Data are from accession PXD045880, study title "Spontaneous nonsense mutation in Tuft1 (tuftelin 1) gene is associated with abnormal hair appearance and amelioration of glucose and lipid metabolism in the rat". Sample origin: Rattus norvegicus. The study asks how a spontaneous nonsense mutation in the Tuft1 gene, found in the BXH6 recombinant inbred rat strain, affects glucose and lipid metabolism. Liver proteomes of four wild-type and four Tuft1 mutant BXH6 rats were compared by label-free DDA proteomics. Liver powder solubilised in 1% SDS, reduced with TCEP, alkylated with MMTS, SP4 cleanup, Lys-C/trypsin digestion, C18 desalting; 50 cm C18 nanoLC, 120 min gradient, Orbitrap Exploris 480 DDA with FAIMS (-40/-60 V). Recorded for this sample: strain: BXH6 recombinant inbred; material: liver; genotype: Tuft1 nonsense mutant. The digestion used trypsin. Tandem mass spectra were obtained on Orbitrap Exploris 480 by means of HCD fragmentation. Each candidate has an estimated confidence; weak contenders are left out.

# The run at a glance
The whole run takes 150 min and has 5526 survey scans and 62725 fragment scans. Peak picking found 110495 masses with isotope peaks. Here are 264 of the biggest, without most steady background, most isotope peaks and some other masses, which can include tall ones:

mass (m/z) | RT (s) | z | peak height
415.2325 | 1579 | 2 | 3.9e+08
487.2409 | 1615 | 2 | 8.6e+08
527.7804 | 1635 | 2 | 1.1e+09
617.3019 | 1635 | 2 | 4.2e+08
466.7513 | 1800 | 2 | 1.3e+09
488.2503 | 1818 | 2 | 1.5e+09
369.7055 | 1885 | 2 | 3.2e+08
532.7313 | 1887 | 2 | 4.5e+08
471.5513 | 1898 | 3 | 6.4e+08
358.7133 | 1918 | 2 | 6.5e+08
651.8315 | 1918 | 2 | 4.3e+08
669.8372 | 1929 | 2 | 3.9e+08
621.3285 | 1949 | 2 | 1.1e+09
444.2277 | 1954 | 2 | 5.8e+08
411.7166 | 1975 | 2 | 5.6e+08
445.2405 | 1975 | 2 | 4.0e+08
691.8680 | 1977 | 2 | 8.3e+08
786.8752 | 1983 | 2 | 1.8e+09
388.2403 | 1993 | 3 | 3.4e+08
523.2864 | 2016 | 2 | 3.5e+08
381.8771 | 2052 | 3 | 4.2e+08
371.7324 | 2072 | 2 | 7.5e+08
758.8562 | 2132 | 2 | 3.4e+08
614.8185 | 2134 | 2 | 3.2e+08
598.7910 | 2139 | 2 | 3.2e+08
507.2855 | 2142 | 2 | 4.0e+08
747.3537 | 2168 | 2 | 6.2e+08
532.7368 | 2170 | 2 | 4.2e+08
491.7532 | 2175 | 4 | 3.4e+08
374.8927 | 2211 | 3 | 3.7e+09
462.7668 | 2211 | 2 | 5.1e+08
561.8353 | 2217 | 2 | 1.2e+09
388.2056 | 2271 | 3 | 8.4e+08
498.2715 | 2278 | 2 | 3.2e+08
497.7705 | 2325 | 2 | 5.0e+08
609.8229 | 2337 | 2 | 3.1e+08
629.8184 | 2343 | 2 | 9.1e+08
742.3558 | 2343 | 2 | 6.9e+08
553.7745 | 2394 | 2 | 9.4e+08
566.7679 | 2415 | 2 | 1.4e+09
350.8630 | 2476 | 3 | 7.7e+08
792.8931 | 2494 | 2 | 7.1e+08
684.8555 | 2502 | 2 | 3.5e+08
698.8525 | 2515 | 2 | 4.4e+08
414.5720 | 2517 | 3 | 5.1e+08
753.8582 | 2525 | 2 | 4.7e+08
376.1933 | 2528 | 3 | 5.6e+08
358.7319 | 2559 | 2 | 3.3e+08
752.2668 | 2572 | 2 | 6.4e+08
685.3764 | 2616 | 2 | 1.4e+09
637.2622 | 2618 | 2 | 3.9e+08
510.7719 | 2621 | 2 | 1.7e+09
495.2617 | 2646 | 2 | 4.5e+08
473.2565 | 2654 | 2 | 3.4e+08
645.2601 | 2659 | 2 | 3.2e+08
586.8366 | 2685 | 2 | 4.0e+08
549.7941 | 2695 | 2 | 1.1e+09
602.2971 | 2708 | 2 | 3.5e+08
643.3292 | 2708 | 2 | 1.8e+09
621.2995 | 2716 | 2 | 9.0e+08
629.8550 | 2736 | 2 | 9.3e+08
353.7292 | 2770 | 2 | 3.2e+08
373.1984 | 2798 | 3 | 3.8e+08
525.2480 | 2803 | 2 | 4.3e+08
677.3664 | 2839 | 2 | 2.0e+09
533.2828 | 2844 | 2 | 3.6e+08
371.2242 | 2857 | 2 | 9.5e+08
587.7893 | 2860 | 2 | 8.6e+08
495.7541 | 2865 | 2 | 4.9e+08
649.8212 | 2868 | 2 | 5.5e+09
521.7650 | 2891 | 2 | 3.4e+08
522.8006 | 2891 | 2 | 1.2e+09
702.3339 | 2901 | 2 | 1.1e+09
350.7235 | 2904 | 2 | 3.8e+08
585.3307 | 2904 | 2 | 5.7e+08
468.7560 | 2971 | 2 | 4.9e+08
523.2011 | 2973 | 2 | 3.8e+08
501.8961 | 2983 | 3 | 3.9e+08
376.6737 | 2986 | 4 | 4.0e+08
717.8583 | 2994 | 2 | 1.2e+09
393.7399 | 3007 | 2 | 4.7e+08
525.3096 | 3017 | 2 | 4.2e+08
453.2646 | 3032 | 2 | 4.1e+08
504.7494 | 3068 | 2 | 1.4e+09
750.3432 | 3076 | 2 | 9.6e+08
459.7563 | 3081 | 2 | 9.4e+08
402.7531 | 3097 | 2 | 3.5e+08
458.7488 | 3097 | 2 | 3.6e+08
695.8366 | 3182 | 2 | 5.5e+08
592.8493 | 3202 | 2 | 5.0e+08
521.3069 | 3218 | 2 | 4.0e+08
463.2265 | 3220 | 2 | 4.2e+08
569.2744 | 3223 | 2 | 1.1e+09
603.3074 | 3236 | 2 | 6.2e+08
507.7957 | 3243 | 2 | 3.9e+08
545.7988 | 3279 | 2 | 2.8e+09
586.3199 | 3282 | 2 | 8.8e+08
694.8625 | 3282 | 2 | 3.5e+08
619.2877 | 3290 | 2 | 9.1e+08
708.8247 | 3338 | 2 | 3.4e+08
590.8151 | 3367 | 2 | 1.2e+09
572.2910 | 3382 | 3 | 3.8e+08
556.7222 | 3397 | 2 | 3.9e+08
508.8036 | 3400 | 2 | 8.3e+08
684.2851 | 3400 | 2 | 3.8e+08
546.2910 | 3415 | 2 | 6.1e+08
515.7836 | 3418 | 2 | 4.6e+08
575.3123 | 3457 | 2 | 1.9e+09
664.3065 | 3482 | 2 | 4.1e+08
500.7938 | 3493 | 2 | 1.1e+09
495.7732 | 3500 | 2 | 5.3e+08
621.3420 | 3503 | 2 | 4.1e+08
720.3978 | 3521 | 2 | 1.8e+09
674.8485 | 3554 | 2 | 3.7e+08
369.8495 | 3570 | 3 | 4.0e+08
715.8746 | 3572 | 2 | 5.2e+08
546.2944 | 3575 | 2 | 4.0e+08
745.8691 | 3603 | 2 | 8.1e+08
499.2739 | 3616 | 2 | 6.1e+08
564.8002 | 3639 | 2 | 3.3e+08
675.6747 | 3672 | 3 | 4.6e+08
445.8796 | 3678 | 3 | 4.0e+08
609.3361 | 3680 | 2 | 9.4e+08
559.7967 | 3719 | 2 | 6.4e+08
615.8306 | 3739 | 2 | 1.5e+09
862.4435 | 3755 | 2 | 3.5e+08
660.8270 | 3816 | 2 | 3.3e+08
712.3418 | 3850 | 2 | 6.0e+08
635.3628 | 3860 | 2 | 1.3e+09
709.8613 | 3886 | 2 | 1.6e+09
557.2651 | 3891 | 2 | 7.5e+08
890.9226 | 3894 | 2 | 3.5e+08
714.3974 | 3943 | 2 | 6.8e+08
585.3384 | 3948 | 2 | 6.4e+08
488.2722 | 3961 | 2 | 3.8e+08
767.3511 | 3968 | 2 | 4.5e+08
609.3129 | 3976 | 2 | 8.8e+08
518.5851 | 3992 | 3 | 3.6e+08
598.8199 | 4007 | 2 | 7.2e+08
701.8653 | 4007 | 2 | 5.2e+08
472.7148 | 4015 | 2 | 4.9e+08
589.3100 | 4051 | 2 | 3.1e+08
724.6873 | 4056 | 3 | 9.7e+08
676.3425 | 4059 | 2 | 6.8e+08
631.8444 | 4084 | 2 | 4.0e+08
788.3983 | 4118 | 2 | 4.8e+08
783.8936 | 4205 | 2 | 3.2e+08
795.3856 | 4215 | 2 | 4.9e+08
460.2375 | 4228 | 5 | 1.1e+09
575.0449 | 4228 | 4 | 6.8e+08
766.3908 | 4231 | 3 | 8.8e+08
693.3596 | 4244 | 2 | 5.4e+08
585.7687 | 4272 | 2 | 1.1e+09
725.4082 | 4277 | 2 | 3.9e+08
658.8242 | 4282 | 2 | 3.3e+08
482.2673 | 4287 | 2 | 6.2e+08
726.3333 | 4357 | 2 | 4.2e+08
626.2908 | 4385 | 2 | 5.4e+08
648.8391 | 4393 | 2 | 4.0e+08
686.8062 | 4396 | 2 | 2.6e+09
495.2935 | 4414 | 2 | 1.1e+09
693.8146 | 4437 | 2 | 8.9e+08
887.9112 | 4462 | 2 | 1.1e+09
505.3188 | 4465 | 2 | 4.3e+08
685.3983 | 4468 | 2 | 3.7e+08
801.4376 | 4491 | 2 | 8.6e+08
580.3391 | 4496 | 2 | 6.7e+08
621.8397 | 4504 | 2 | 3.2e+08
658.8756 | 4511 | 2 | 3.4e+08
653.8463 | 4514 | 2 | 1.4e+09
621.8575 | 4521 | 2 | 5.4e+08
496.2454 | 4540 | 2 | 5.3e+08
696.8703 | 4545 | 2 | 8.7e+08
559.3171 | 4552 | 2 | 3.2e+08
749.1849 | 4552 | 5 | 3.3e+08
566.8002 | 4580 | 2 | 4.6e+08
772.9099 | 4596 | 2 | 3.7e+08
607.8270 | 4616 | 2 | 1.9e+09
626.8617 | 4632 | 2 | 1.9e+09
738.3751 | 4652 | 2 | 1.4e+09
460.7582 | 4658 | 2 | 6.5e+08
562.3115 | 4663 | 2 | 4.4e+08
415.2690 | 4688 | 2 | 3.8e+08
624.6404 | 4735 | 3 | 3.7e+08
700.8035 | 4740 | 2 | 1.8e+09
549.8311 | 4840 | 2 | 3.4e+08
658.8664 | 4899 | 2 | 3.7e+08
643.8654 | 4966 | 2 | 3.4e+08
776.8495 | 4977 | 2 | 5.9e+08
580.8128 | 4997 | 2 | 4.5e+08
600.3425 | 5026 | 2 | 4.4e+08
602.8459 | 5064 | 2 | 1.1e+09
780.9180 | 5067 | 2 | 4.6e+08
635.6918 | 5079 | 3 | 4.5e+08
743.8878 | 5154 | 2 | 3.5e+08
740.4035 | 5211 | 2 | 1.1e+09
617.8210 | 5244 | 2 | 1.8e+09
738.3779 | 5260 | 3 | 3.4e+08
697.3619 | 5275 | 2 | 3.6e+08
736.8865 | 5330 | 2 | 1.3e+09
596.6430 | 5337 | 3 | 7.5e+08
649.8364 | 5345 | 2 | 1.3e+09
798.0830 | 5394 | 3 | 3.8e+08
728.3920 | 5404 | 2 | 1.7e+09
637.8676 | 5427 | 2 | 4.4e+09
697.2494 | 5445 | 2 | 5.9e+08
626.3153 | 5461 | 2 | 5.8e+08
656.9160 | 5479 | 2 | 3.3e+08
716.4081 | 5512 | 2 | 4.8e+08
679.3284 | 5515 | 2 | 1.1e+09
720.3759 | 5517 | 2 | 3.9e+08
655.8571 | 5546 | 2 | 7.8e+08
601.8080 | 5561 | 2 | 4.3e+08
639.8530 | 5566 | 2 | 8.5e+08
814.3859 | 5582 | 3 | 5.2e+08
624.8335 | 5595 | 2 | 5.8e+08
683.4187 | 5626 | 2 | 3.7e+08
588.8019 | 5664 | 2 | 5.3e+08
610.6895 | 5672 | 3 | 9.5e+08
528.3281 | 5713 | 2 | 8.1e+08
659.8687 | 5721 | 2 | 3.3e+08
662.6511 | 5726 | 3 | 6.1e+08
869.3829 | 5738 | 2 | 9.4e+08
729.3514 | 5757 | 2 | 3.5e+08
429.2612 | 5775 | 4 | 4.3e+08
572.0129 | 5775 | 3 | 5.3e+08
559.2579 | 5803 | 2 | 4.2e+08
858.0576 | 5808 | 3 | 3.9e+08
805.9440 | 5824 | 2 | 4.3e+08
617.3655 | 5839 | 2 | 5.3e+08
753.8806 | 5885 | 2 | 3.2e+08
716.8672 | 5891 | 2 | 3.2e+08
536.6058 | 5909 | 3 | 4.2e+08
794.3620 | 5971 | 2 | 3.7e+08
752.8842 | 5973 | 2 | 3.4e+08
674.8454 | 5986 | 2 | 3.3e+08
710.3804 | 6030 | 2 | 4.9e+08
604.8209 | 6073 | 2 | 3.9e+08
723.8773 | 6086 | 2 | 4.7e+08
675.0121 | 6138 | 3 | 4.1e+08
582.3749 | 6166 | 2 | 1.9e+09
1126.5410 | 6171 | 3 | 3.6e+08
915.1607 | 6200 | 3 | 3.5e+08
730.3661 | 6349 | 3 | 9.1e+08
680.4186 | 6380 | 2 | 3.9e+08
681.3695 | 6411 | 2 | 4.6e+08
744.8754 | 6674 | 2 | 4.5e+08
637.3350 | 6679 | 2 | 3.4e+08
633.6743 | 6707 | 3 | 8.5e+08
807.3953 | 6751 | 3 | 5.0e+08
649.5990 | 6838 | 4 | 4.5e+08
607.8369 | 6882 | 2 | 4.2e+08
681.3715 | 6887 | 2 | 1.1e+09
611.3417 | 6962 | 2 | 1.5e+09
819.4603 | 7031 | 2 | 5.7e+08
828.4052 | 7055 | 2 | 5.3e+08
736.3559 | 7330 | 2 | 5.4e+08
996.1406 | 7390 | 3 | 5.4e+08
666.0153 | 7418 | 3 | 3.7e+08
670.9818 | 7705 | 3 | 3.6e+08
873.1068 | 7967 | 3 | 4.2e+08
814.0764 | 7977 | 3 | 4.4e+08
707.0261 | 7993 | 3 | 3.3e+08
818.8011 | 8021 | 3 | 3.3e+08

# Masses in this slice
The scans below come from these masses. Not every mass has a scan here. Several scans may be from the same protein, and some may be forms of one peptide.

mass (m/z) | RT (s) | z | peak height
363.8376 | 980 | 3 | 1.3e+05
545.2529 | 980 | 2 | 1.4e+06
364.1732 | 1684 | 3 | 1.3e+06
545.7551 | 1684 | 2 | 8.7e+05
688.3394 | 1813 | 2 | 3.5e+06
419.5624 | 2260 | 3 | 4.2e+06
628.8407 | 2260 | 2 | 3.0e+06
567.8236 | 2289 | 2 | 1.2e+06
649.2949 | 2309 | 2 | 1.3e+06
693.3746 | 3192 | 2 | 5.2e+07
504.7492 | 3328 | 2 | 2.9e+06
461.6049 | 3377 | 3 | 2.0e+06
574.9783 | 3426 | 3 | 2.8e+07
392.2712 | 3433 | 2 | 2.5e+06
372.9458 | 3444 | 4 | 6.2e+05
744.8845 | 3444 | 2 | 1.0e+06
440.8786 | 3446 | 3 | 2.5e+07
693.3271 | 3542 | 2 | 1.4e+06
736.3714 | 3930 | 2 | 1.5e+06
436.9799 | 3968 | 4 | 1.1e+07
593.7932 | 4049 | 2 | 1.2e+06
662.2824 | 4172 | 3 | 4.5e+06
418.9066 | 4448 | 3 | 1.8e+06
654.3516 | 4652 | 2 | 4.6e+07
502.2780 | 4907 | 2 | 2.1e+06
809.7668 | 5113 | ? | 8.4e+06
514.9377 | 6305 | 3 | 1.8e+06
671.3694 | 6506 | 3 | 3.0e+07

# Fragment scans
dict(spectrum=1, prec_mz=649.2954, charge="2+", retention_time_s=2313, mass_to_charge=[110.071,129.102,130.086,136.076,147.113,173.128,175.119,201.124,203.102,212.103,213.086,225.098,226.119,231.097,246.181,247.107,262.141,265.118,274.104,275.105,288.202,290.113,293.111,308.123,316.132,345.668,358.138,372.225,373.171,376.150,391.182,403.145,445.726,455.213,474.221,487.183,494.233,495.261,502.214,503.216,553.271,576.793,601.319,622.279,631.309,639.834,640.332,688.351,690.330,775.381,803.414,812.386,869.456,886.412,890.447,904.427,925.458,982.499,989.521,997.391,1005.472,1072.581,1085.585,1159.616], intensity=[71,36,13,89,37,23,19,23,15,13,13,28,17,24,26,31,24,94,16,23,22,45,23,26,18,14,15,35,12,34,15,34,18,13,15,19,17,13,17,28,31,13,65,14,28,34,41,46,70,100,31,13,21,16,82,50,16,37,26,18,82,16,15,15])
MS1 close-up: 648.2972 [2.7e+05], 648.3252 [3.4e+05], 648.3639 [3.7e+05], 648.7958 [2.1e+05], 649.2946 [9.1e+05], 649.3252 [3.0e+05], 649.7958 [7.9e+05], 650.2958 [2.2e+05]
Peaks accounted for: 147.113 (y1+), 262.141 (y2+), 391.182 (y3+), 601.319 (y5+), 688.351 (y6+), 775.381 (y7+), 904.427 (y8+), 1005.472 (y9+), 293.111 (b2+), 129.102 (y1-H2O+), 130.086 (y1-NH3+), 373.171 (y3-H2O+), 886.412 (y8-H2O+), 494.233 (y9-H2O++), 275.105 (b2-H2O+), 376.150 (b3-H2O+), 265.118 (a2+), 455.213 (PLED internal), 136.076 (Imm-Y)
Best match: EYTESSPLEDK
Estimated probability: 99%
Source protein: Vacuolar protein sorting 13 homolog A (Vps13a, A0A8I6A4A2)
Probable co-eluting peptide: GSYVSIHSSGFR/2 at m/z 648.82, with 175.119 (y1+), 308.123 (b3+), 553.271 (y5+), 690.330 (y6+), 803.414 (y7+), 890.447 (y8+), 989.521 (y9+)

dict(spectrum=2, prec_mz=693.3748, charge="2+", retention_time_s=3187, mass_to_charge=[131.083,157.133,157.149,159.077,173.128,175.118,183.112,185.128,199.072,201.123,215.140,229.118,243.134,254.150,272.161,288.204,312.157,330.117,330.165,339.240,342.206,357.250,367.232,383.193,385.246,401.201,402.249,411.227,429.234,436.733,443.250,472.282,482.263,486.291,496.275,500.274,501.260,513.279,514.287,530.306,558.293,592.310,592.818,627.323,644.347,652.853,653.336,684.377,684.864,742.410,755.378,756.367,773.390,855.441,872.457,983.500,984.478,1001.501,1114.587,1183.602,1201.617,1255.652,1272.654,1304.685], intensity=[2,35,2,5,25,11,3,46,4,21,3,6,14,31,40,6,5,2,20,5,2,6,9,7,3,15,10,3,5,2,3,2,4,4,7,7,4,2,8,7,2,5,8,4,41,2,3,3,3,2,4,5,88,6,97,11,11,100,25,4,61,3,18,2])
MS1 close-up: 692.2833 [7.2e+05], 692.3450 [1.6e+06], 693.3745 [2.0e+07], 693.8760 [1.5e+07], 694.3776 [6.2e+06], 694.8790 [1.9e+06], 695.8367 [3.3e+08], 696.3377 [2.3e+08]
Peaks accounted for: 175.118 (y1+), 288.204 (y2+), 402.249 (y3+), 530.306 (y4+), 644.347 (y5+), 773.390 (y6+), 872.457 (y7+), 436.733 (y7++), 1001.501 (y8+), 1114.587 (y9+), 1201.617 (y10+), 1272.654 (y11+), 185.128 (b2+), 272.161 (b3+), 385.246 (b4+), 514.287 (b5+), 513.279 (y4-NH3+), 627.323 (y5-NH3+), 755.378 (y6-H2O+), 756.367 (y6-NH3+), 983.500 (y8-H2O+), 984.478 (y8-NH3+), 1183.602 (y10-H2O+), 592.310 (y10-H2O++), 254.150 (b3-H2O+), 367.232 (b4-H2O+), 496.275 (b5-H2O+), 157.133 (a2+), 357.250 (a4+), 486.291 (a5+), 684.864 (precursor-NH3++), 131.083 (AS-CO internal), 159.077 (AS internal), 173.128 (SL-CO internal), 183.112 (SL-H2O internal), 201.123 (SL internal), 215.140 (LE-CO internal), 229.118 (EV internal), 243.134 (LE internal), 312.157 (SLE-H2O internal), 330.165 (SLE internal), 401.201 (ASLE internal), 429.234 (SLEV internal)
Best match: IASLEVENQNLR
Estimated probability: 99%
Source protein: Elongation factor 1-delta (Eef1d, Q68FR9)

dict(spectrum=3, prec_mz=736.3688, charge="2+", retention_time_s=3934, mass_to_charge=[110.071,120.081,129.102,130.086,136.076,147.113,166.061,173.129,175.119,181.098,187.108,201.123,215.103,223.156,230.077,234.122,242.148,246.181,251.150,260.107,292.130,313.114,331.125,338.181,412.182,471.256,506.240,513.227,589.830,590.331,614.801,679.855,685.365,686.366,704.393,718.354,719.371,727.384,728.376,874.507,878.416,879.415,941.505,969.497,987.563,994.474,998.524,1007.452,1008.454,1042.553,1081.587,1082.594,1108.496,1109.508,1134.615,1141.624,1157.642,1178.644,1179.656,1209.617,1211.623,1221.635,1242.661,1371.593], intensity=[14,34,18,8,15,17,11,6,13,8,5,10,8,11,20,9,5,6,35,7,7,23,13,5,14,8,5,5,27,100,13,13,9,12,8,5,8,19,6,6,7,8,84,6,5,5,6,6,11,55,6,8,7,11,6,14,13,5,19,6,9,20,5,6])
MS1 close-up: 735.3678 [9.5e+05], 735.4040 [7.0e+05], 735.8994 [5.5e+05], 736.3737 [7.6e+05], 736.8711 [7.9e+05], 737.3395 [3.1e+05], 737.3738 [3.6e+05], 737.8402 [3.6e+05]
Peaks accounted for: 175.119 (y1+), 941.505 (y8+), 471.256 (y8++), 1042.553 (y9+), 1141.624 (y10+), 1242.661 (y11+), 230.077 (b2+), 331.125 (b3+), 313.114 (b3-H2O+), 412.182 (b4-H2O+), 513.227 (b5-H2O+)
Best match: NDTVTPAELNELR
Estimated probability: 90%
Source protein: Phosphatidylinositol 4-kinase alpha (Pi4ka, O08662)

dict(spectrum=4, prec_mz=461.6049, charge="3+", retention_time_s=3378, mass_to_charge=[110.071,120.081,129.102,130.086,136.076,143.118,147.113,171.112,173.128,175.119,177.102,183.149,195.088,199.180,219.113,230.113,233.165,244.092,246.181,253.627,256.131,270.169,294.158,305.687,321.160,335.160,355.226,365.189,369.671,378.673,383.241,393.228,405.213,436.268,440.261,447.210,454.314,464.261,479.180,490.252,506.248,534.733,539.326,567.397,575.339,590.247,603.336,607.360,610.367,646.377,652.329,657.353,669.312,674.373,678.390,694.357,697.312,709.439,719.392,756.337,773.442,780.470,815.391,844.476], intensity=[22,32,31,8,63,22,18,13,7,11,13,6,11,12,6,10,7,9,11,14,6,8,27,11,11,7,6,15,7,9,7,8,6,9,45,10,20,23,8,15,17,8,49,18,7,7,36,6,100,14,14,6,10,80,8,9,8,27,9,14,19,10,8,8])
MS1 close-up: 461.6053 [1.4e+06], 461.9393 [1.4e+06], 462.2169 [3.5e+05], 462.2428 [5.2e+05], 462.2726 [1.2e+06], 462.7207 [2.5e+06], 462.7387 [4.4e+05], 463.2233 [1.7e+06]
Peaks accounted for: 147.113 (y1+), 246.181 (y2+), 383.241 (y3+), 440.261 (y4+), 539.326 (y5+), 270.169 (y5++), 610.367 (y6+), 305.687 (y6++), 709.439 (y7+), 780.470 (y8+), 490.252 (b4+), 603.336 (b5+), 674.373 (b6+), 773.442 (b7+), 844.476 (b8+), 129.102 (y1-H2O+), 130.086 (y1-NH3+), 657.353 (b6-NH3+), 575.339 (a5+), 646.377 (a6+), 143.118 (AV-CO internal), 171.112 (AV internal), 195.088 (GH internal), 294.158 (VGH internal), 393.228 (VGHV internal), 447.210 (LC[Methylthio]LA internal), 110.071 (Imm-H)
Best match: KVLC[Methylthio]LAVAVGHVK
Estimated probability: 99%
Source protein: Large ribosomal subunit protein uL1 (Rpl10a, P62907)

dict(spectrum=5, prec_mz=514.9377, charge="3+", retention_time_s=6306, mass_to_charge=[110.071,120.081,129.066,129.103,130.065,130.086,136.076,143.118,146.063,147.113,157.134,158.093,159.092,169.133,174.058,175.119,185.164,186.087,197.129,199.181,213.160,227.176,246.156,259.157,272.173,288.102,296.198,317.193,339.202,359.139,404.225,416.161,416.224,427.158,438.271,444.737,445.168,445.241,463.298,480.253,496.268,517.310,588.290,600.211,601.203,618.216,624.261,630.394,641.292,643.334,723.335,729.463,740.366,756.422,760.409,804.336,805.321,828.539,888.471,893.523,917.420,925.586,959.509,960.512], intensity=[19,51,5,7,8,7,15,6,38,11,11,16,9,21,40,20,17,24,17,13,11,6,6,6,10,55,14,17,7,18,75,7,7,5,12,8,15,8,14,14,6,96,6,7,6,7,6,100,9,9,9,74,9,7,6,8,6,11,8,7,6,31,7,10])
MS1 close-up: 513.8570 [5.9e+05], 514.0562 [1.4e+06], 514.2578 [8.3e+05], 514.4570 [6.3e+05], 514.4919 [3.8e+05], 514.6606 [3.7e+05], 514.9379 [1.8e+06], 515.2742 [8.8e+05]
Peaks accounted for: 175.119 (y1+), 246.156 (y2+), 317.193 (y3+), 404.225 (y4+), 517.310 (y5+), 259.157 (y5++), 630.394 (y6+), 729.463 (y7+), 925.586 (y9+), 463.298 (y9++), 174.058 (b1+), 288.102 (b2+), 359.139 (b3+), 416.161 (b4+), 618.216 (b6+), 158.093 (y1-NH3+), 600.211 (b6-H2O+), 146.063 (a1+), 129.066 (AG internal), 169.133 (PV-CO internal), 185.164 (VI-CO internal), 186.087 (NA internal), 197.129 (PV internal), 199.181 (II-CO internal), 213.160 (VI internal), 227.176 (II internal), 296.198 (PVV internal)
Best match: [Acetyl]-MNAGSDPVVIISAAR
Estimated probability: 99%
Source protein: Acetyl-CoA acetyltransferase, cytosolic (Acat2, Q5XI22)

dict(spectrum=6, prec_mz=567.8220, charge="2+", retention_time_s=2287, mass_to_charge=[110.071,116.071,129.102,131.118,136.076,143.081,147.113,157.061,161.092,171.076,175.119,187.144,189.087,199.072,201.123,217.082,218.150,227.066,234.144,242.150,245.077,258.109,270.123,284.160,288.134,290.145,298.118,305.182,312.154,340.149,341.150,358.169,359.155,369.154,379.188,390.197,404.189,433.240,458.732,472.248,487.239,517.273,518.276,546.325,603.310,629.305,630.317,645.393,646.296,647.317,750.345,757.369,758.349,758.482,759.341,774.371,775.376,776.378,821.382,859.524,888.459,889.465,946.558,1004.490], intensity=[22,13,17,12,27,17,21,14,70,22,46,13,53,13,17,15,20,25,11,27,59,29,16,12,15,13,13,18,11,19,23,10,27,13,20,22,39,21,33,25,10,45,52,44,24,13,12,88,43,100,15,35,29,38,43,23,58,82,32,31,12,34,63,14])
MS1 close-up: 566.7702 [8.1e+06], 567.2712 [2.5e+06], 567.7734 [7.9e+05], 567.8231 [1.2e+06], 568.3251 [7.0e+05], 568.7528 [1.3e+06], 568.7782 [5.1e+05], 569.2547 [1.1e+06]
Peaks accounted for: 147.113 (y1+), 234.144 (y2+), 305.182 (y3+), 433.240 (y4+), 546.325 (y5+), 645.393 (y6+), 758.482 (y7+), 859.524 (y8+), 946.558 (y9+), 189.087 (b2+), 129.102 (y1-H2O+), 171.076 (b2-H2O+), 258.109 (b3-H2O+), 359.155 (b4-H2O+), 161.092 (a2+)
Best match: TSSTIVLQASK
Estimated probability: 99%
Source protein: Myosin light chain kinase, smooth muscle (Mylk, D3ZFU9)

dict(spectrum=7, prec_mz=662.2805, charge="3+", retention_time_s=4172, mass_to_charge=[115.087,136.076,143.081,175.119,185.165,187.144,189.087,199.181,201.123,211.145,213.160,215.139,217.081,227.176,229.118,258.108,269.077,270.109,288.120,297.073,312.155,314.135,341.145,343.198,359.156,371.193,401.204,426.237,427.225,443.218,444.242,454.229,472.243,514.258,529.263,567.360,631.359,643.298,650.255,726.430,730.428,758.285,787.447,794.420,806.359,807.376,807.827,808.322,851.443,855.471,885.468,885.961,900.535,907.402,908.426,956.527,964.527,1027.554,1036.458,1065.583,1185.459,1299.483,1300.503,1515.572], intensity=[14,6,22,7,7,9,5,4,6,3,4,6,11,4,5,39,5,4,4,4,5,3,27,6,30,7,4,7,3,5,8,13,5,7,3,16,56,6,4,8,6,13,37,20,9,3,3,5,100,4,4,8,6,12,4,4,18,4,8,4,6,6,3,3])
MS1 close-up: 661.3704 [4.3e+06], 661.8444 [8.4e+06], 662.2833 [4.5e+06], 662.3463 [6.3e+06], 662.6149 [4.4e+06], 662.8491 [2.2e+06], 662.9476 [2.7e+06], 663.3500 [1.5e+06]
Peaks accounted for: 175.119 (y1+), 443.218 (y3+), 514.258 (y4+), 643.298 (y5+), 806.359 (y6+), 907.402 (y7+), 1036.458 (y8+), 1185.459 (y9+), 1299.483 (y10+), 650.255 (y10++), 1515.572 (y12+), 758.285 (y12++), 807.827 (y13++), 143.081 (b2+), 258.108 (b3+), 371.193 (b4+), 115.087 (a2+), 343.198 (a4+), 136.076 (Imm-Y), 808.322 (y13++ M+1)
Best match: AADLVSENC[Methylthio]ETYEAHMR
Estimated probability: 99%
Source protein: Selenocysteine lyase (Scly, Q68FT9)
Probable co-eluting peptide: AADTIGYPVM[Oxidation]IR/2 at m/z 661.84, with 359.156 (b4+), 472.243 (b5+), 529.263 (b6+), 631.359 (y5+), 794.420 (y6+), 851.443 (y7+), 964.527 (y8+), 1065.583 (y9+)

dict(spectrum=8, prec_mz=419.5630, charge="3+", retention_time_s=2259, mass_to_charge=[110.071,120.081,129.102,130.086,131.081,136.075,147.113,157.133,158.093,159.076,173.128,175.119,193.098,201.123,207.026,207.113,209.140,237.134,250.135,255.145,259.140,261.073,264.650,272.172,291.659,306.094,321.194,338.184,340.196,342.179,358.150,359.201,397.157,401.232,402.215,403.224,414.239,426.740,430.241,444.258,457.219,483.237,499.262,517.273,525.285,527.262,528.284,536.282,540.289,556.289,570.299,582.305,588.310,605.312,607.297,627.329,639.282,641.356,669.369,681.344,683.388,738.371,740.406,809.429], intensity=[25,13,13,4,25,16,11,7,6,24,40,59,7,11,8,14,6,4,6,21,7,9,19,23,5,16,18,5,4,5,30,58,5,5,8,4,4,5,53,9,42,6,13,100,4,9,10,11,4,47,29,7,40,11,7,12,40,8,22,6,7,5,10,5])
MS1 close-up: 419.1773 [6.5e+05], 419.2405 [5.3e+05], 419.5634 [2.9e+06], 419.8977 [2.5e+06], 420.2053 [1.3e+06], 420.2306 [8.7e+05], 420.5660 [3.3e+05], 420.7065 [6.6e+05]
Peaks accounted for: 175.119 (y1+), 272.172 (y2+), 359.201 (y3+), 430.241 (y4+), 517.273 (y5+), 259.140 (y5++), 588.310 (y6+), 358.150 (b3+), 457.219 (b4+), 556.289 (b5+), 669.369 (b6+), 740.406 (b7+), 158.093 (y1-NH3+), 255.145 (y2-NH3+), 342.179 (y3-NH3+), 207.113 (y4-NH3++), 499.262 (y5-H2O+), 250.135 (y5-H2O++), 570.299 (y6-H2O+), 683.388 (y7-H2O+), 809.429 (b8-H2O+), 193.098 (a2+), 131.081 (AS-CO internal), 159.076 (AS internal), 209.140 (HV-CO internal), 237.134 (HV internal), 110.071 (Imm-H), 136.075 (Imm-Y)
Best match: GYHVVLASASPR
Estimated probability: 99%
Source protein: Acetylserotonin O-methyltransferase-like (Asmtl, A0A8I6AKB0)

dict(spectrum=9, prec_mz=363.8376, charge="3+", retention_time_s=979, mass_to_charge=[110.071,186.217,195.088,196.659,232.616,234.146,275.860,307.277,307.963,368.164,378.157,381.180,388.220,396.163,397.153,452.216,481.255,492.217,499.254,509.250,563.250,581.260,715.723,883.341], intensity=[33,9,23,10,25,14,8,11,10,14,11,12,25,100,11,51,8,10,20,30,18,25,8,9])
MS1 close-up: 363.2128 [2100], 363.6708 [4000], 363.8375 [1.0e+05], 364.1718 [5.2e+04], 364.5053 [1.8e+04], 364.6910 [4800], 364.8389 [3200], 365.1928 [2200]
Peaks accounted for: 234.146 (y2+), 381.180 (y3+), 452.216 (y4+), 581.260 (y5+), 195.088 (b2+), 396.163 (b4+), 509.250 (b5+), 388.220 (y4-CH4SO+), 563.250 (y5-H2O+), 378.157 (b4-H2O+), 492.217 (b5-NH3+), 481.255 (a5+), 110.071 (Imm-H)
Best match: HGSNLEAM[Oxidation]SK
Estimated probability: 99%
Source protein: Acetyl-CoA acetyltransferase, cytosolic (Acat2, Q5XI22)

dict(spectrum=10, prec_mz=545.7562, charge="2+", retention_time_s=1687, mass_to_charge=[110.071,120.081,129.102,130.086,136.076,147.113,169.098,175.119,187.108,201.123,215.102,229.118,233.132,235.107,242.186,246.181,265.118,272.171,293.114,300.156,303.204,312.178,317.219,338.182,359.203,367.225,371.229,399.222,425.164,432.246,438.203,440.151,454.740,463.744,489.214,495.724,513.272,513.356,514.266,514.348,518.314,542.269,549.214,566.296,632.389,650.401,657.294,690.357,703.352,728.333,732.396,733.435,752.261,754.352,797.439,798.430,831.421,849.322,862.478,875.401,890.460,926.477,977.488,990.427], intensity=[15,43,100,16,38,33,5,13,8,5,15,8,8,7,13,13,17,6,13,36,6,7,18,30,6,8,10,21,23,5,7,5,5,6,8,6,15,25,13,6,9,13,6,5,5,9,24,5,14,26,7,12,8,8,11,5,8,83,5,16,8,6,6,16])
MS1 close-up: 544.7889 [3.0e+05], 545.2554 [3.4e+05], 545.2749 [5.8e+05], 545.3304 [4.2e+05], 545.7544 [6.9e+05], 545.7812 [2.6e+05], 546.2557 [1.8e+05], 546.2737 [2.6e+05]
Peaks accounted for: 175.119 (y1+), 272.171 (y2+), 359.203 (y3+), 849.322 (y7+), 425.164 (y7++), 489.214 (y8++), 242.186 (b2+)
Best match: LKPC[Methylthio]EDSPR
Estimated probability: 99%
Source protein: Myosin light chain kinase, smooth muscle (Mylk, D3ZFU9)

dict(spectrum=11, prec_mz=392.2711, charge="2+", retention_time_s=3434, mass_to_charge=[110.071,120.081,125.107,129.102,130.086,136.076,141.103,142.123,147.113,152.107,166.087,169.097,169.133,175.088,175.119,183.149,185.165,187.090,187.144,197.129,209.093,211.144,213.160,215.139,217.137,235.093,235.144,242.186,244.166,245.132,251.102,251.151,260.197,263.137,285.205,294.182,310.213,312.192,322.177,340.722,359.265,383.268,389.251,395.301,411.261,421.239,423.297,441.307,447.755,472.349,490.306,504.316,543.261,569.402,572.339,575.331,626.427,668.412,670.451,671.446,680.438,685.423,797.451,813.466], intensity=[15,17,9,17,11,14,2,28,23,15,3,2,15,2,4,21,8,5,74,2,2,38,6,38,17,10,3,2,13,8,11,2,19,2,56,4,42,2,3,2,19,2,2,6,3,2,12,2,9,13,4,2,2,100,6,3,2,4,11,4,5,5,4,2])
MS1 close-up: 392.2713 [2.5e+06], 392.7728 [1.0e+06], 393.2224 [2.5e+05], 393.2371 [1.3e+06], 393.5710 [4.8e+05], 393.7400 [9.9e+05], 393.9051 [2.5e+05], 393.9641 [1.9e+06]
Peaks accounted for: 147.113 (y1+), 260.197 (y2+), 359.265 (y3+), 472.349 (y4+), 569.402 (y5+), 285.205 (y5++), 670.451 (y6+), 215.139 (b2+), 312.192 (b3+), 129.102 (y1-H2O+), 130.086 (y1-NH3+), 242.186 (y2-H2O+), 197.129 (b2-H2O+), 294.182 (b3-H2O+), 187.144 (a2+), 383.268 (precursor-H2O++), 183.149 (PL-CO internal), 185.165 (LV-CO internal), 211.144 (PL internal), 213.160 (LV internal), 310.213 (PLV internal), 411.261 (TPLV internal), 423.297 (PLVL internal)
Best match: LTPLVLK
Estimated probability: 90%

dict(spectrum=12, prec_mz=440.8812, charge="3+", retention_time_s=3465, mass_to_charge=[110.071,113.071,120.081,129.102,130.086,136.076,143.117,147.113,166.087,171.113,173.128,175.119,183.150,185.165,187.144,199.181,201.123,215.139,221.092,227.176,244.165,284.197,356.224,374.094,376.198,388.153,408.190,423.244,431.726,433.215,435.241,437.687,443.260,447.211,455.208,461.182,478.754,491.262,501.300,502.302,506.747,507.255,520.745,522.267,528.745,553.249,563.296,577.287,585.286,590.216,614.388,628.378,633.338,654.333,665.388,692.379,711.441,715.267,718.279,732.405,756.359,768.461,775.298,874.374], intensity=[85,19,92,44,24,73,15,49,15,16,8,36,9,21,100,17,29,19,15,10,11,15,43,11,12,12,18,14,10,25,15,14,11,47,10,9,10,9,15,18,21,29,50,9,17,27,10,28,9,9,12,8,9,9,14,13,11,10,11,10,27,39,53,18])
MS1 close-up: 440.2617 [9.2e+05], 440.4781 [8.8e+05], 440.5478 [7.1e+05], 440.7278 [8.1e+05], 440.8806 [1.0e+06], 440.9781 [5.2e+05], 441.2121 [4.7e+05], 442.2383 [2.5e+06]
Peaks accounted for: 175.119 (y1+), 461.182 (y3+), 590.216 (y4+), 718.279 (y6+), 775.298 (y7+), 388.153 (y7++), 874.374 (y8+), 437.687 (y8++), 221.092 (b2+), 284.197 (GLL internal), 110.071 (Imm-H), 136.076 (Imm-Y)
Best match: YGLLVGGAEC[Methylthio]HR
Estimated probability: 99%
Source protein: Nicotinate-nucleotide pyrophosphorylase [carboxylating] (Qprt, Q5I0M2)

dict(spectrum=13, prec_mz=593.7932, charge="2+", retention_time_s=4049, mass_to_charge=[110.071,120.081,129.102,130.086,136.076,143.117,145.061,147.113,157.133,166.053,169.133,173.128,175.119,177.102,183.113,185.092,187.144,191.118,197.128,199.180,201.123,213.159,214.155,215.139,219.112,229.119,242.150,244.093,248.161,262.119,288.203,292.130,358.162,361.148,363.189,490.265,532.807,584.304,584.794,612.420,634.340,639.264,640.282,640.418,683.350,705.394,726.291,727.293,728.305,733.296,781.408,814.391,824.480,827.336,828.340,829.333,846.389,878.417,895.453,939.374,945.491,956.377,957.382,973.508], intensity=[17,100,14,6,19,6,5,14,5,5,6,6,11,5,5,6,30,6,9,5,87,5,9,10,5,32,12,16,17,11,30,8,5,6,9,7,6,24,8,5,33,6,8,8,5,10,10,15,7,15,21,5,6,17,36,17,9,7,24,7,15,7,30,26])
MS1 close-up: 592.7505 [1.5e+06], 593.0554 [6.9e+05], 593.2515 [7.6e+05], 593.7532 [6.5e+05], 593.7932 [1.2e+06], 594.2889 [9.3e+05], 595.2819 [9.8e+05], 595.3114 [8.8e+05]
Peaks accounted for: 147.113 (y1+), 248.161 (y2+), 363.189 (y3+), 634.340 (y6+), 781.408 (y7+), 895.453 (y8+), 145.061 (b2+), 292.130 (b3+), 129.102 (y1-H2O+), 130.086 (y1-NH3+), 878.417 (y8-NH3+), 120.081 (Imm-F)
Best match: SGFNFGTIDTK
Estimated probability: 99%
Source protein: Nuclear pore complex protein Nup153 (Nup153, P49791)
Probable co-eluting peptide: DLETSC[Methylthio]SDIR/2 at m/z 592.75, with 175.119 (y1+), 229.119 (b2+), 288.203 (y2+), 358.162 (b3+), 490.265 (y4+), 726.291 (y6+), 827.336 (y7+), 956.377 (y8+)

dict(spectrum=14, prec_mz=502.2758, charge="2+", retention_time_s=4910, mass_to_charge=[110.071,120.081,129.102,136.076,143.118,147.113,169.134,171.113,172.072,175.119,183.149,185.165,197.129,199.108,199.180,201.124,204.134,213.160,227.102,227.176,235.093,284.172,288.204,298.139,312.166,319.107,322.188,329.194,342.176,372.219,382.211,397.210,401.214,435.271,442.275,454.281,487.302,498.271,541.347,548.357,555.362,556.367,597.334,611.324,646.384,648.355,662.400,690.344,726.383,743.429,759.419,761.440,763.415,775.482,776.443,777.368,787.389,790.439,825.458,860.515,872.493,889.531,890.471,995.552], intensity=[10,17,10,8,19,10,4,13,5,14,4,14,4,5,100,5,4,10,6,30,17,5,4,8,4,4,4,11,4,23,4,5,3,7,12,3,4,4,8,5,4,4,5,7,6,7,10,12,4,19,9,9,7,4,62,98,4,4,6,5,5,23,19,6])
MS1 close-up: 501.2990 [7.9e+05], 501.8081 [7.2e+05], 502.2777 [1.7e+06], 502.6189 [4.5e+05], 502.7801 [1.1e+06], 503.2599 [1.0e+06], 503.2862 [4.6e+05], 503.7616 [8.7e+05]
Peaks accounted for: 175.119 (y1+), 329.194 (y3+), 442.275 (y4+), 541.347 (y5+), 690.344 (y6+), 777.368 (y7+), 227.176 (b2+), 312.166 (y3-NH3+), 199.180 (a2+)
Best match: LLSC[Methylthio]VLGPR
Estimated probability: 99%
Source protein: Phosphatidylserine lipase ABHD16A (Abhd16a, Q6MG55)

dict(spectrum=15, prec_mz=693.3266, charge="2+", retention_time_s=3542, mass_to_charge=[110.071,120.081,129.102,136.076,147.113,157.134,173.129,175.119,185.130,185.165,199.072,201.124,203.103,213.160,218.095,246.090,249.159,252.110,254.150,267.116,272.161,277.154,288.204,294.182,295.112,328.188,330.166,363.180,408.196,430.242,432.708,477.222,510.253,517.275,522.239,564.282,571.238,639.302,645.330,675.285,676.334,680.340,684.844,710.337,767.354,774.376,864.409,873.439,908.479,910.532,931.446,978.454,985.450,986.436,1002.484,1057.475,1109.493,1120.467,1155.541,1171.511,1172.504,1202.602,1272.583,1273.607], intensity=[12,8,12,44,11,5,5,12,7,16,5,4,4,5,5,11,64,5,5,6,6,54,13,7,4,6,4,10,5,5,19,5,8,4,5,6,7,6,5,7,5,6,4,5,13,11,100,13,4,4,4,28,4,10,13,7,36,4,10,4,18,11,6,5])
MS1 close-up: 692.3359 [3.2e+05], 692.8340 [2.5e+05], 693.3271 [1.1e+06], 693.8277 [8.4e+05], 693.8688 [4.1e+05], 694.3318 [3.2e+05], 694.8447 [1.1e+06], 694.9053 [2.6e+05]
Peaks accounted for: 147.113 (y1+), 294.182 (y2+), 510.253 (y4+), 639.302 (y5+), 710.337 (y6+), 767.354 (y7+), 864.409 (y8+), 432.708 (y8++), 978.454 (y9+), 1109.493 (y10+), 277.154 (b2+), 408.196 (b3+), 522.239 (b4+), 129.102 (y1-H2O+), 249.159 (a2+), 218.095 (MN-CO internal), 246.090 (MN internal), 267.116 (YM-CO internal), 295.112 (YM internal), 571.238 (PGAESE internal), 120.081 (Imm-F), 136.076 (Imm-Y)
Best match: LYMNPGAESEFK
Estimated probability: 99%
Source protein: Vacuolar protein sorting 13 homolog C (Vps13c, A0A8I5ZMR7)

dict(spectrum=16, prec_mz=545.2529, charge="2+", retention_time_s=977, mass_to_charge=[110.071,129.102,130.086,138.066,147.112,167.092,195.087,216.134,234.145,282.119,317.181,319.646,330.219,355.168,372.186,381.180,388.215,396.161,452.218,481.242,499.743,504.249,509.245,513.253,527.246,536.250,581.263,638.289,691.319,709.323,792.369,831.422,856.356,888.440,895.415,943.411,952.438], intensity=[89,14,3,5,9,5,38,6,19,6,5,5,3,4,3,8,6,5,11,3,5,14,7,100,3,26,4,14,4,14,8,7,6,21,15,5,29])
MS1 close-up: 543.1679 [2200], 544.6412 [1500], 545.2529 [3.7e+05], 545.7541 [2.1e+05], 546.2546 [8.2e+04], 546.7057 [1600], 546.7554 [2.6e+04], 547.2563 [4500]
Same neutral mass as scan 9, at another charge and at about the same time. Recurring here: that scan's b2+, b4+, b5+, y2+, y3+, y4+ and y5+.
Peaks accounted for: 147.112 (y1+), 234.145 (y2+), 381.180 (y3+), 452.218 (y4+), 581.263 (y5+), 895.415 (y8+), 952.438 (y9+), 195.087 (b2+), 282.119 (b3+), 396.161 (b4+), 509.245 (b5+), 638.289 (b6+), 319.646 (b6++), 709.323 (b7+), 355.168 (b7++), 856.356 (b8+), 129.102 (y1-H2O+), 130.086 (y1-NH3+), 216.134 (y2-H2O+), 317.181 (y3-CH4SO+), 831.422 (y8-CH4SO+), 888.440 (y9-CH4SO+), 691.319 (b7-H2O+), 167.092 (a2+), 513.253 (precursor-CH4SO++), 536.250 (precursor-H2O++), 372.186 (GSNL internal), 110.071 (Imm-H)
Best match: HGSNLEAM[Oxidation]SK
Estimated probability: 99%
Source protein: Acetyl-CoA acetyltransferase, cytosolic (Acat2, Q5XI22)

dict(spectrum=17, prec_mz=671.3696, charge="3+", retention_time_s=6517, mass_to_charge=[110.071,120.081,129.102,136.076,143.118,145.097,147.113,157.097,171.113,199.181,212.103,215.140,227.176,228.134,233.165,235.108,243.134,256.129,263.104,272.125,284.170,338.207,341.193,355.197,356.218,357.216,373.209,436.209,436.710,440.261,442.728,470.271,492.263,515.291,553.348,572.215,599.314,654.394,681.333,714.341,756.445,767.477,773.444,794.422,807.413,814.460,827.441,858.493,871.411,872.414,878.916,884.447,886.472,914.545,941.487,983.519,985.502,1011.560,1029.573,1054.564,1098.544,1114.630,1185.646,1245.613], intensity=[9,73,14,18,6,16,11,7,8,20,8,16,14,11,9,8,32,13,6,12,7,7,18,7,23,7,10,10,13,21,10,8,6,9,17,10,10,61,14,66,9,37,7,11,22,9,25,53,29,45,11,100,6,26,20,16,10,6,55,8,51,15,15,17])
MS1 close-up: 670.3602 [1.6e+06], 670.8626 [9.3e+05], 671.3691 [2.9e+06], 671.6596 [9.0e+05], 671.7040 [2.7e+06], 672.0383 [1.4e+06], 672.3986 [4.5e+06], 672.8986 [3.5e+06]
Peaks accounted for: 147.113 (y1+), 284.170 (y2+), 341.193 (y3+), 440.261 (y4+), 553.348 (y5+), 654.394 (y6+), 767.477 (y7+), 914.545 (y8+), 1029.573 (y9+), 515.291 (y9++), 470.271 (b4+), 599.314 (b5+), 714.341 (b6+), 884.447 (b8+), 442.728 (b8++), 983.519 (b9+), 492.263 (b9++), 1098.544 (b10+), 1245.613 (b11+), 129.102 (y1-H2O+), 1011.560 (y9-H2O+), 120.081 (b2-NH3++), 143.118 (LG-CO internal), 157.097 (GV internal), 171.113 (LG internal), 215.140 (LT internal), 235.108 (DF-CO internal), 263.104 (DF internal), 272.125 (GVD internal), 110.071 (Imm-H)
Best match: RVDVEDLGVDFLTIVGHK
Estimated probability: 99%
Source protein: Selenocysteine lyase (Scly, Q68FT9)

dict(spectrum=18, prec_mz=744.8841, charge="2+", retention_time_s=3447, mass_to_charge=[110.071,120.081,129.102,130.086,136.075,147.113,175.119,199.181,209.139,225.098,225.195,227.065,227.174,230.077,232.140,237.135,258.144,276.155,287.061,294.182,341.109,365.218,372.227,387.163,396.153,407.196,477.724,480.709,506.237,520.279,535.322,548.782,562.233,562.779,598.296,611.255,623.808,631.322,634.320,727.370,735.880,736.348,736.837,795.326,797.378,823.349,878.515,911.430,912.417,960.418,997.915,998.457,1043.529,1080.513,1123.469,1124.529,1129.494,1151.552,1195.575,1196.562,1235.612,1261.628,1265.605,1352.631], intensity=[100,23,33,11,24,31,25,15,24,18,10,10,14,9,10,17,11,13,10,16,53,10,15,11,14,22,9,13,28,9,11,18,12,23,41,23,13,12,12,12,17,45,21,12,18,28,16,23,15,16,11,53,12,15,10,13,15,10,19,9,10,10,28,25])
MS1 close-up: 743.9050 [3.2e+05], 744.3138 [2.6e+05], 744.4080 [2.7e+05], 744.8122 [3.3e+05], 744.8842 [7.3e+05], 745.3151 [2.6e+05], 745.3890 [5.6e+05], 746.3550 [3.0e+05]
Peaks accounted for: 147.113 (y1+), 294.182 (y2+), 365.218 (y3+), 535.322 (y5+), 878.515 (y8+), 387.163 (b3+), 611.255 (b5+), 477.724 (b8++), 506.237 (b9++), 562.779 (b10++), 1195.575 (b11+), 598.296 (b11++), 129.102 (y1-H2O+), 130.086 (y1-NH3+), 735.880 (precursor-H2O++), 110.071 (Imm-H), 120.081 (Imm-F)
Best match: RDDSHPFVGLAFK
Estimated probability: 99%
Source protein: Elongation factor G, mitochondrial (Gfm1, Q07803)
Probable co-eluting peptide: HSNASQSLC[Methylthio]EIVR/2 at m/z 745.35, with 175.119 (y1+), 225.098 (b2+), 1080.513 (y9+), 1151.552 (y10+), 1265.605 (y11+), 1352.631 (y12+)

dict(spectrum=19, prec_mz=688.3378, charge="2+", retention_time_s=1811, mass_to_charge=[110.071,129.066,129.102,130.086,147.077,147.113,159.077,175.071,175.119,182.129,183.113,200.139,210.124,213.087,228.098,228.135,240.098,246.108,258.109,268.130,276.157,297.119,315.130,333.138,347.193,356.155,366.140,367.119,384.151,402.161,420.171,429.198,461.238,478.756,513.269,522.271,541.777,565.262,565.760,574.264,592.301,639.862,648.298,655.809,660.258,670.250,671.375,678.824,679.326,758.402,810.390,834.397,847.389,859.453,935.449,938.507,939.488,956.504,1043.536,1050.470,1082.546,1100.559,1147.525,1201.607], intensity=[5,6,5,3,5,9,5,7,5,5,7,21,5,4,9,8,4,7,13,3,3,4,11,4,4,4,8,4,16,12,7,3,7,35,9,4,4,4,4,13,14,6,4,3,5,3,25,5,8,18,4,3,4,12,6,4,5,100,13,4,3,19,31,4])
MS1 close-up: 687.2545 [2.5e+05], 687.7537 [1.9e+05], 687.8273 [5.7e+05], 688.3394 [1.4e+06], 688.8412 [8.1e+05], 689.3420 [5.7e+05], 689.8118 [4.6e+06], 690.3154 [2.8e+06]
Peaks accounted for: 147.113 (y1+), 276.157 (y2+), 347.193 (y3+), 461.238 (y4+), 671.375 (y6+), 758.402 (y7+), 859.453 (y8+), 956.504 (y9+), 478.756 (y9++), 1043.536 (y10+), 522.271 (y10++), 1100.559 (y11+), 1201.607 (y12+), 175.071 (b2+), 333.138 (b4+), 420.171 (b5+), 129.102 (y1-H2O+), 130.086 (y1-NH3+), 939.488 (y9-NH3+), 513.269 (y10-H2O++), 1082.546 (y11-H2O+), 541.777 (y11-H2O++), 592.301 (y12-H2O++), 258.109 (b3-H2O+), 315.130 (b4-H2O+), 402.161 (b5-H2O+), 147.077 (a2+), 679.326 (precursor-H2O++), 159.077 (TG internal), 228.098 (STG-H2O internal), 246.108 (STG internal)
Best match: SSTGSPTSPINAEK
Estimated probability: 99%
Source protein: Myosin light chain kinase, smooth muscle (Mylk, D3ZFU9)
Probable co-eluting peptide: QVPDTSVQETDR/2 at m/z 687.83, with 175.119 (y1+), 228.135 (b2+), 648.298 (y5+), 834.397 (y7+), 935.449 (y8+), 1050.470 (y9+), 1147.525 (y10+)

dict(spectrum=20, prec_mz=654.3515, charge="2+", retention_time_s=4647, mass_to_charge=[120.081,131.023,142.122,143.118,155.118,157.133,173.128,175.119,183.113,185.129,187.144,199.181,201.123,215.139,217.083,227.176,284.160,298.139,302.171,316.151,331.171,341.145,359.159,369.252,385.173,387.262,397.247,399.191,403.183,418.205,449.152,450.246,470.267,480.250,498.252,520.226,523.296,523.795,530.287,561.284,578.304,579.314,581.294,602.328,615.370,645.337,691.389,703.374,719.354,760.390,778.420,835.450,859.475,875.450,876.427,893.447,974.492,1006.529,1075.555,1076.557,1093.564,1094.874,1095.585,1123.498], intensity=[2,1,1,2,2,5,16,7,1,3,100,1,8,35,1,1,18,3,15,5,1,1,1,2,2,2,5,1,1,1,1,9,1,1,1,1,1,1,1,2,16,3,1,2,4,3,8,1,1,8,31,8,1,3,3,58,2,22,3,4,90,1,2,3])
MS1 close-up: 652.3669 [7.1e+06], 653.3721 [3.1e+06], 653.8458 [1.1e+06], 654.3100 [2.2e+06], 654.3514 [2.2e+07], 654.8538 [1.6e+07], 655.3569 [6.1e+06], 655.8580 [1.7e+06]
Peaks accounted for: 175.119 (y1+), 450.246 (y3+), 578.304 (y4+), 691.389 (y5+), 778.420 (y6+), 893.447 (y7+), 1006.529 (y8+), 1093.564 (y9+), 215.139 (b2+), 302.171 (b3+), 530.287 (b5+), 876.427 (y7-NH3+), 1075.555 (y9-H2O+), 284.160 (b3-H2O+), 397.247 (b4-H2O+), 187.144 (a2+), 173.128 (LS-CO internal), 183.113 (LS-H2O internal), 201.123 (LS internal), 298.139 (SID-H2O internal), 316.151 (SID internal), 403.183 (SIDS internal), 120.081 (Imm-F), 1076.557 (y9-H2O+ M+1)
Best match: TLSIDSIQFQR
Estimated probability: 99%
Source protein: Carnitine O-palmitoyltransferase 2, mitochondrial (Cpt2, P18886)

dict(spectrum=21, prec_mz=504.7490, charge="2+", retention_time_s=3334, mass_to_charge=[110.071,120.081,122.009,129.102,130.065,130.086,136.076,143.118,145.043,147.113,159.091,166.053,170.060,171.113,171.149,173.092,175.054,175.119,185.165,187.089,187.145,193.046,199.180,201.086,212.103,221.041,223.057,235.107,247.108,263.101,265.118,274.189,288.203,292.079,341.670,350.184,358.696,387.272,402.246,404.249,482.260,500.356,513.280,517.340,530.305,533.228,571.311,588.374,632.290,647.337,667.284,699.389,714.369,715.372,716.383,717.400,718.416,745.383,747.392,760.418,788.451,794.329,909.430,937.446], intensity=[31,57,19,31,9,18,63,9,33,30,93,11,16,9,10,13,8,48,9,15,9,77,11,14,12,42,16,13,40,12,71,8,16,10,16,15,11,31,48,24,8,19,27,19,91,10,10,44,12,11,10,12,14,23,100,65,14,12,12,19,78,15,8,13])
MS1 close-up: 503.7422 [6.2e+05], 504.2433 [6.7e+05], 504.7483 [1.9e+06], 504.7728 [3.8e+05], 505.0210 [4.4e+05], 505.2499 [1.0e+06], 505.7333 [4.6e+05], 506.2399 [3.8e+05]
Peaks accounted for: 147.113 (y1+), 404.249 (y4+), 517.340 (y5+), 588.374 (y6+), 788.451 (y8+), 937.446 (y9+), 221.041 (b2+), 292.079 (b3+), 129.102 (y1-H2O+), 130.086 (y1-NH3+), 193.046 (a2+)
Best match: AC[Methylthio]AEALGSLK
Estimated probability: 99%
Source protein: Mammary tumor virus receptor 2, isoform CRA_a (Znrd2, A6HZ96)

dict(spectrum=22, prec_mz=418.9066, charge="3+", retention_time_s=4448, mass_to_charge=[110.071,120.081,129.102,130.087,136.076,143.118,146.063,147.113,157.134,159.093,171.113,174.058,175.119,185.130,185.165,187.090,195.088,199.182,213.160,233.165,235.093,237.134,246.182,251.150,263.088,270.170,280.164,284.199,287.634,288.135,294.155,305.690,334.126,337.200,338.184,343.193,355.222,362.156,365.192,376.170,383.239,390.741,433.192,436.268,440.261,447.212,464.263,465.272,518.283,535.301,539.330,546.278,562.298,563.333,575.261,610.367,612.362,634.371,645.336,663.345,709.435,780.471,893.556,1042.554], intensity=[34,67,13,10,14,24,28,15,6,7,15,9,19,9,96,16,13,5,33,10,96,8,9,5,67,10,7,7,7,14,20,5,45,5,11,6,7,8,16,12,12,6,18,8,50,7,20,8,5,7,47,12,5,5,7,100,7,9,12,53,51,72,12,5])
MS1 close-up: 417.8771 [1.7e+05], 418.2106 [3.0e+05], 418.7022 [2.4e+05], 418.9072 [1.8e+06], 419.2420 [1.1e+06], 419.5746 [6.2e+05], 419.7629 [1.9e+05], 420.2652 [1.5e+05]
Compared with scan 4, this peptide measures about 128.09 Da lighter. The peaks in common include that scan's y3+, y4+, y5+, y5++, y6+, y6++, y7+ and y8+. Moved by the same mass: scan 4's b4+ to 362.156 (b3+ here), b6+ to 546.278 (b5+ here).
Peaks accounted for: 147.113 (y1+), 246.182 (y2+), 383.239 (y3+), 440.261 (y4+), 539.330 (y5+), 270.170 (y5++), 610.367 (y6+), 305.690 (y6++), 709.435 (y7+), 355.222 (y7++), 780.471 (y8+), 390.741 (y8++), 893.556 (y9+), 1042.554 (y10+), 213.160 (b2+), 362.156 (b3+), 546.278 (b5+), 129.102 (y1-H2O+), 130.087 (y1-NH3+), 185.165 (a2+), 518.283 (a5+), 143.118 (AV-CO internal), 157.134 (LA-CO internal), 171.113 (AV internal), 185.130 (LA internal), 195.088 (GH internal), 235.093 (LC[Methylthio]-CO internal), 237.134 (HV internal), 263.088 (LC[Methylthio] internal), 284.199 (LAV internal), 294.155 (VGH internal), 334.126 (C[Methylthio]LA internal), 365.192 (AVGH internal), 376.170 (LC[Methylthio]L internal), 433.192 (C[Methylthio]LAV internal), 447.212 (LC[Methylthio]LA internal), 110.071 (Imm-H)
Best match: VLC[Methylthio]LAVAVGHVK
Estimated probability: 99%
Source protein: Large ribosomal subunit protein uL1 (Rpl10a, P62907)

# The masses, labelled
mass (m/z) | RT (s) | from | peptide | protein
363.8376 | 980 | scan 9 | HGSNLEAM[Oxidation]SK | Acat2
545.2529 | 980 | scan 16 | HGSNLEAM[Oxidation]SK | Acat2
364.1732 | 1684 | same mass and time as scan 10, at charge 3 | LKPC[Methylthio]EDSPR | Mylk
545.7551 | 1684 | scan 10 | LKPC[Methylthio]EDSPR | Mylk
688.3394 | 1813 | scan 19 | SSTGSPTSPINAEK | Mylk
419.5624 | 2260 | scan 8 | GYHVVLASASPR | Asmtl
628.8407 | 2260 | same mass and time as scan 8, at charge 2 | GYHVVLASASPR | Asmtl
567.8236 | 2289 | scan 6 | TSSTIVLQASK | Mylk
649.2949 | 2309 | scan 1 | EYTESSPLEDK | Vps13a
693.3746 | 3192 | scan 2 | IASLEVENQNLR | Eef1d
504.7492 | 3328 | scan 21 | AC[Methylthio]AEALGSLK | Znrd2
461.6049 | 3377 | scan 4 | KVLC[Methylthio]LAVAVGHVK | Rpl10a
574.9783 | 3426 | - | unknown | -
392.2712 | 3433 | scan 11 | LTPLVLK | -
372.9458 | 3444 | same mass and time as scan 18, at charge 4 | RDDSHPFVGLAFK | Gfm1
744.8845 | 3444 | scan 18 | RDDSHPFVGLAFK | Gfm1
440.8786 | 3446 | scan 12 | YGLLVGGAEC[Methylthio]HR | Qprt
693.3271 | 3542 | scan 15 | LYMNPGAESEFK | Vps13c
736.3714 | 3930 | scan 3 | NDTVTPAELNELR | Pi4ka
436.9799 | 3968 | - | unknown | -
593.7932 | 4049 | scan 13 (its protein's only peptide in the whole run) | SGFNFGTIDTK | Nup153 (rests on one peptide)
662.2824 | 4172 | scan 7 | AADLVSENC[Methylthio]ETYEAHMR | Scly
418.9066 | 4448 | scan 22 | VLC[Methylthio]LAVAVGHVK | Rpl10a
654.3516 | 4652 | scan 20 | TLSIDSIQFQR | Cpt2
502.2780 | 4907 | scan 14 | LLSC[Methylthio]VLGPR | Abhd16a
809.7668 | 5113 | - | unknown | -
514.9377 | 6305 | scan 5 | [Acetyl]-MNAGSDPVVIISAAR | Acat2
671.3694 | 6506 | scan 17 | RVDVEDLGVDFLTIVGHK | Scly

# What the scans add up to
- Scans 4 and 22: 2 peptides of Large ribosomal subunit protein uL1 (Rpl10a, P62907). These scans cover residues 161-173 of its 217 residues.
- Scans 5, 9 and 16: 2 peptides of Acetyl-CoA acetyltransferase, cytosolic (Acat2, Q5XI22). These scans cover residues 1-15 and 224-233 of its 397 residues.
- Scans 6, 10 and 19: 3 peptides of Myosin light chain kinase, smooth muscle (Mylk, D3ZFU9). These scans cover residues 320-328, 339-349 and 1815-1828 of its 1961 residues.
- Scans 7 and 17: 2 peptides of Selenocysteine lyase (Scly, Q68FT9). These scans cover residues 230-247 and 296-312 of its 432 residues.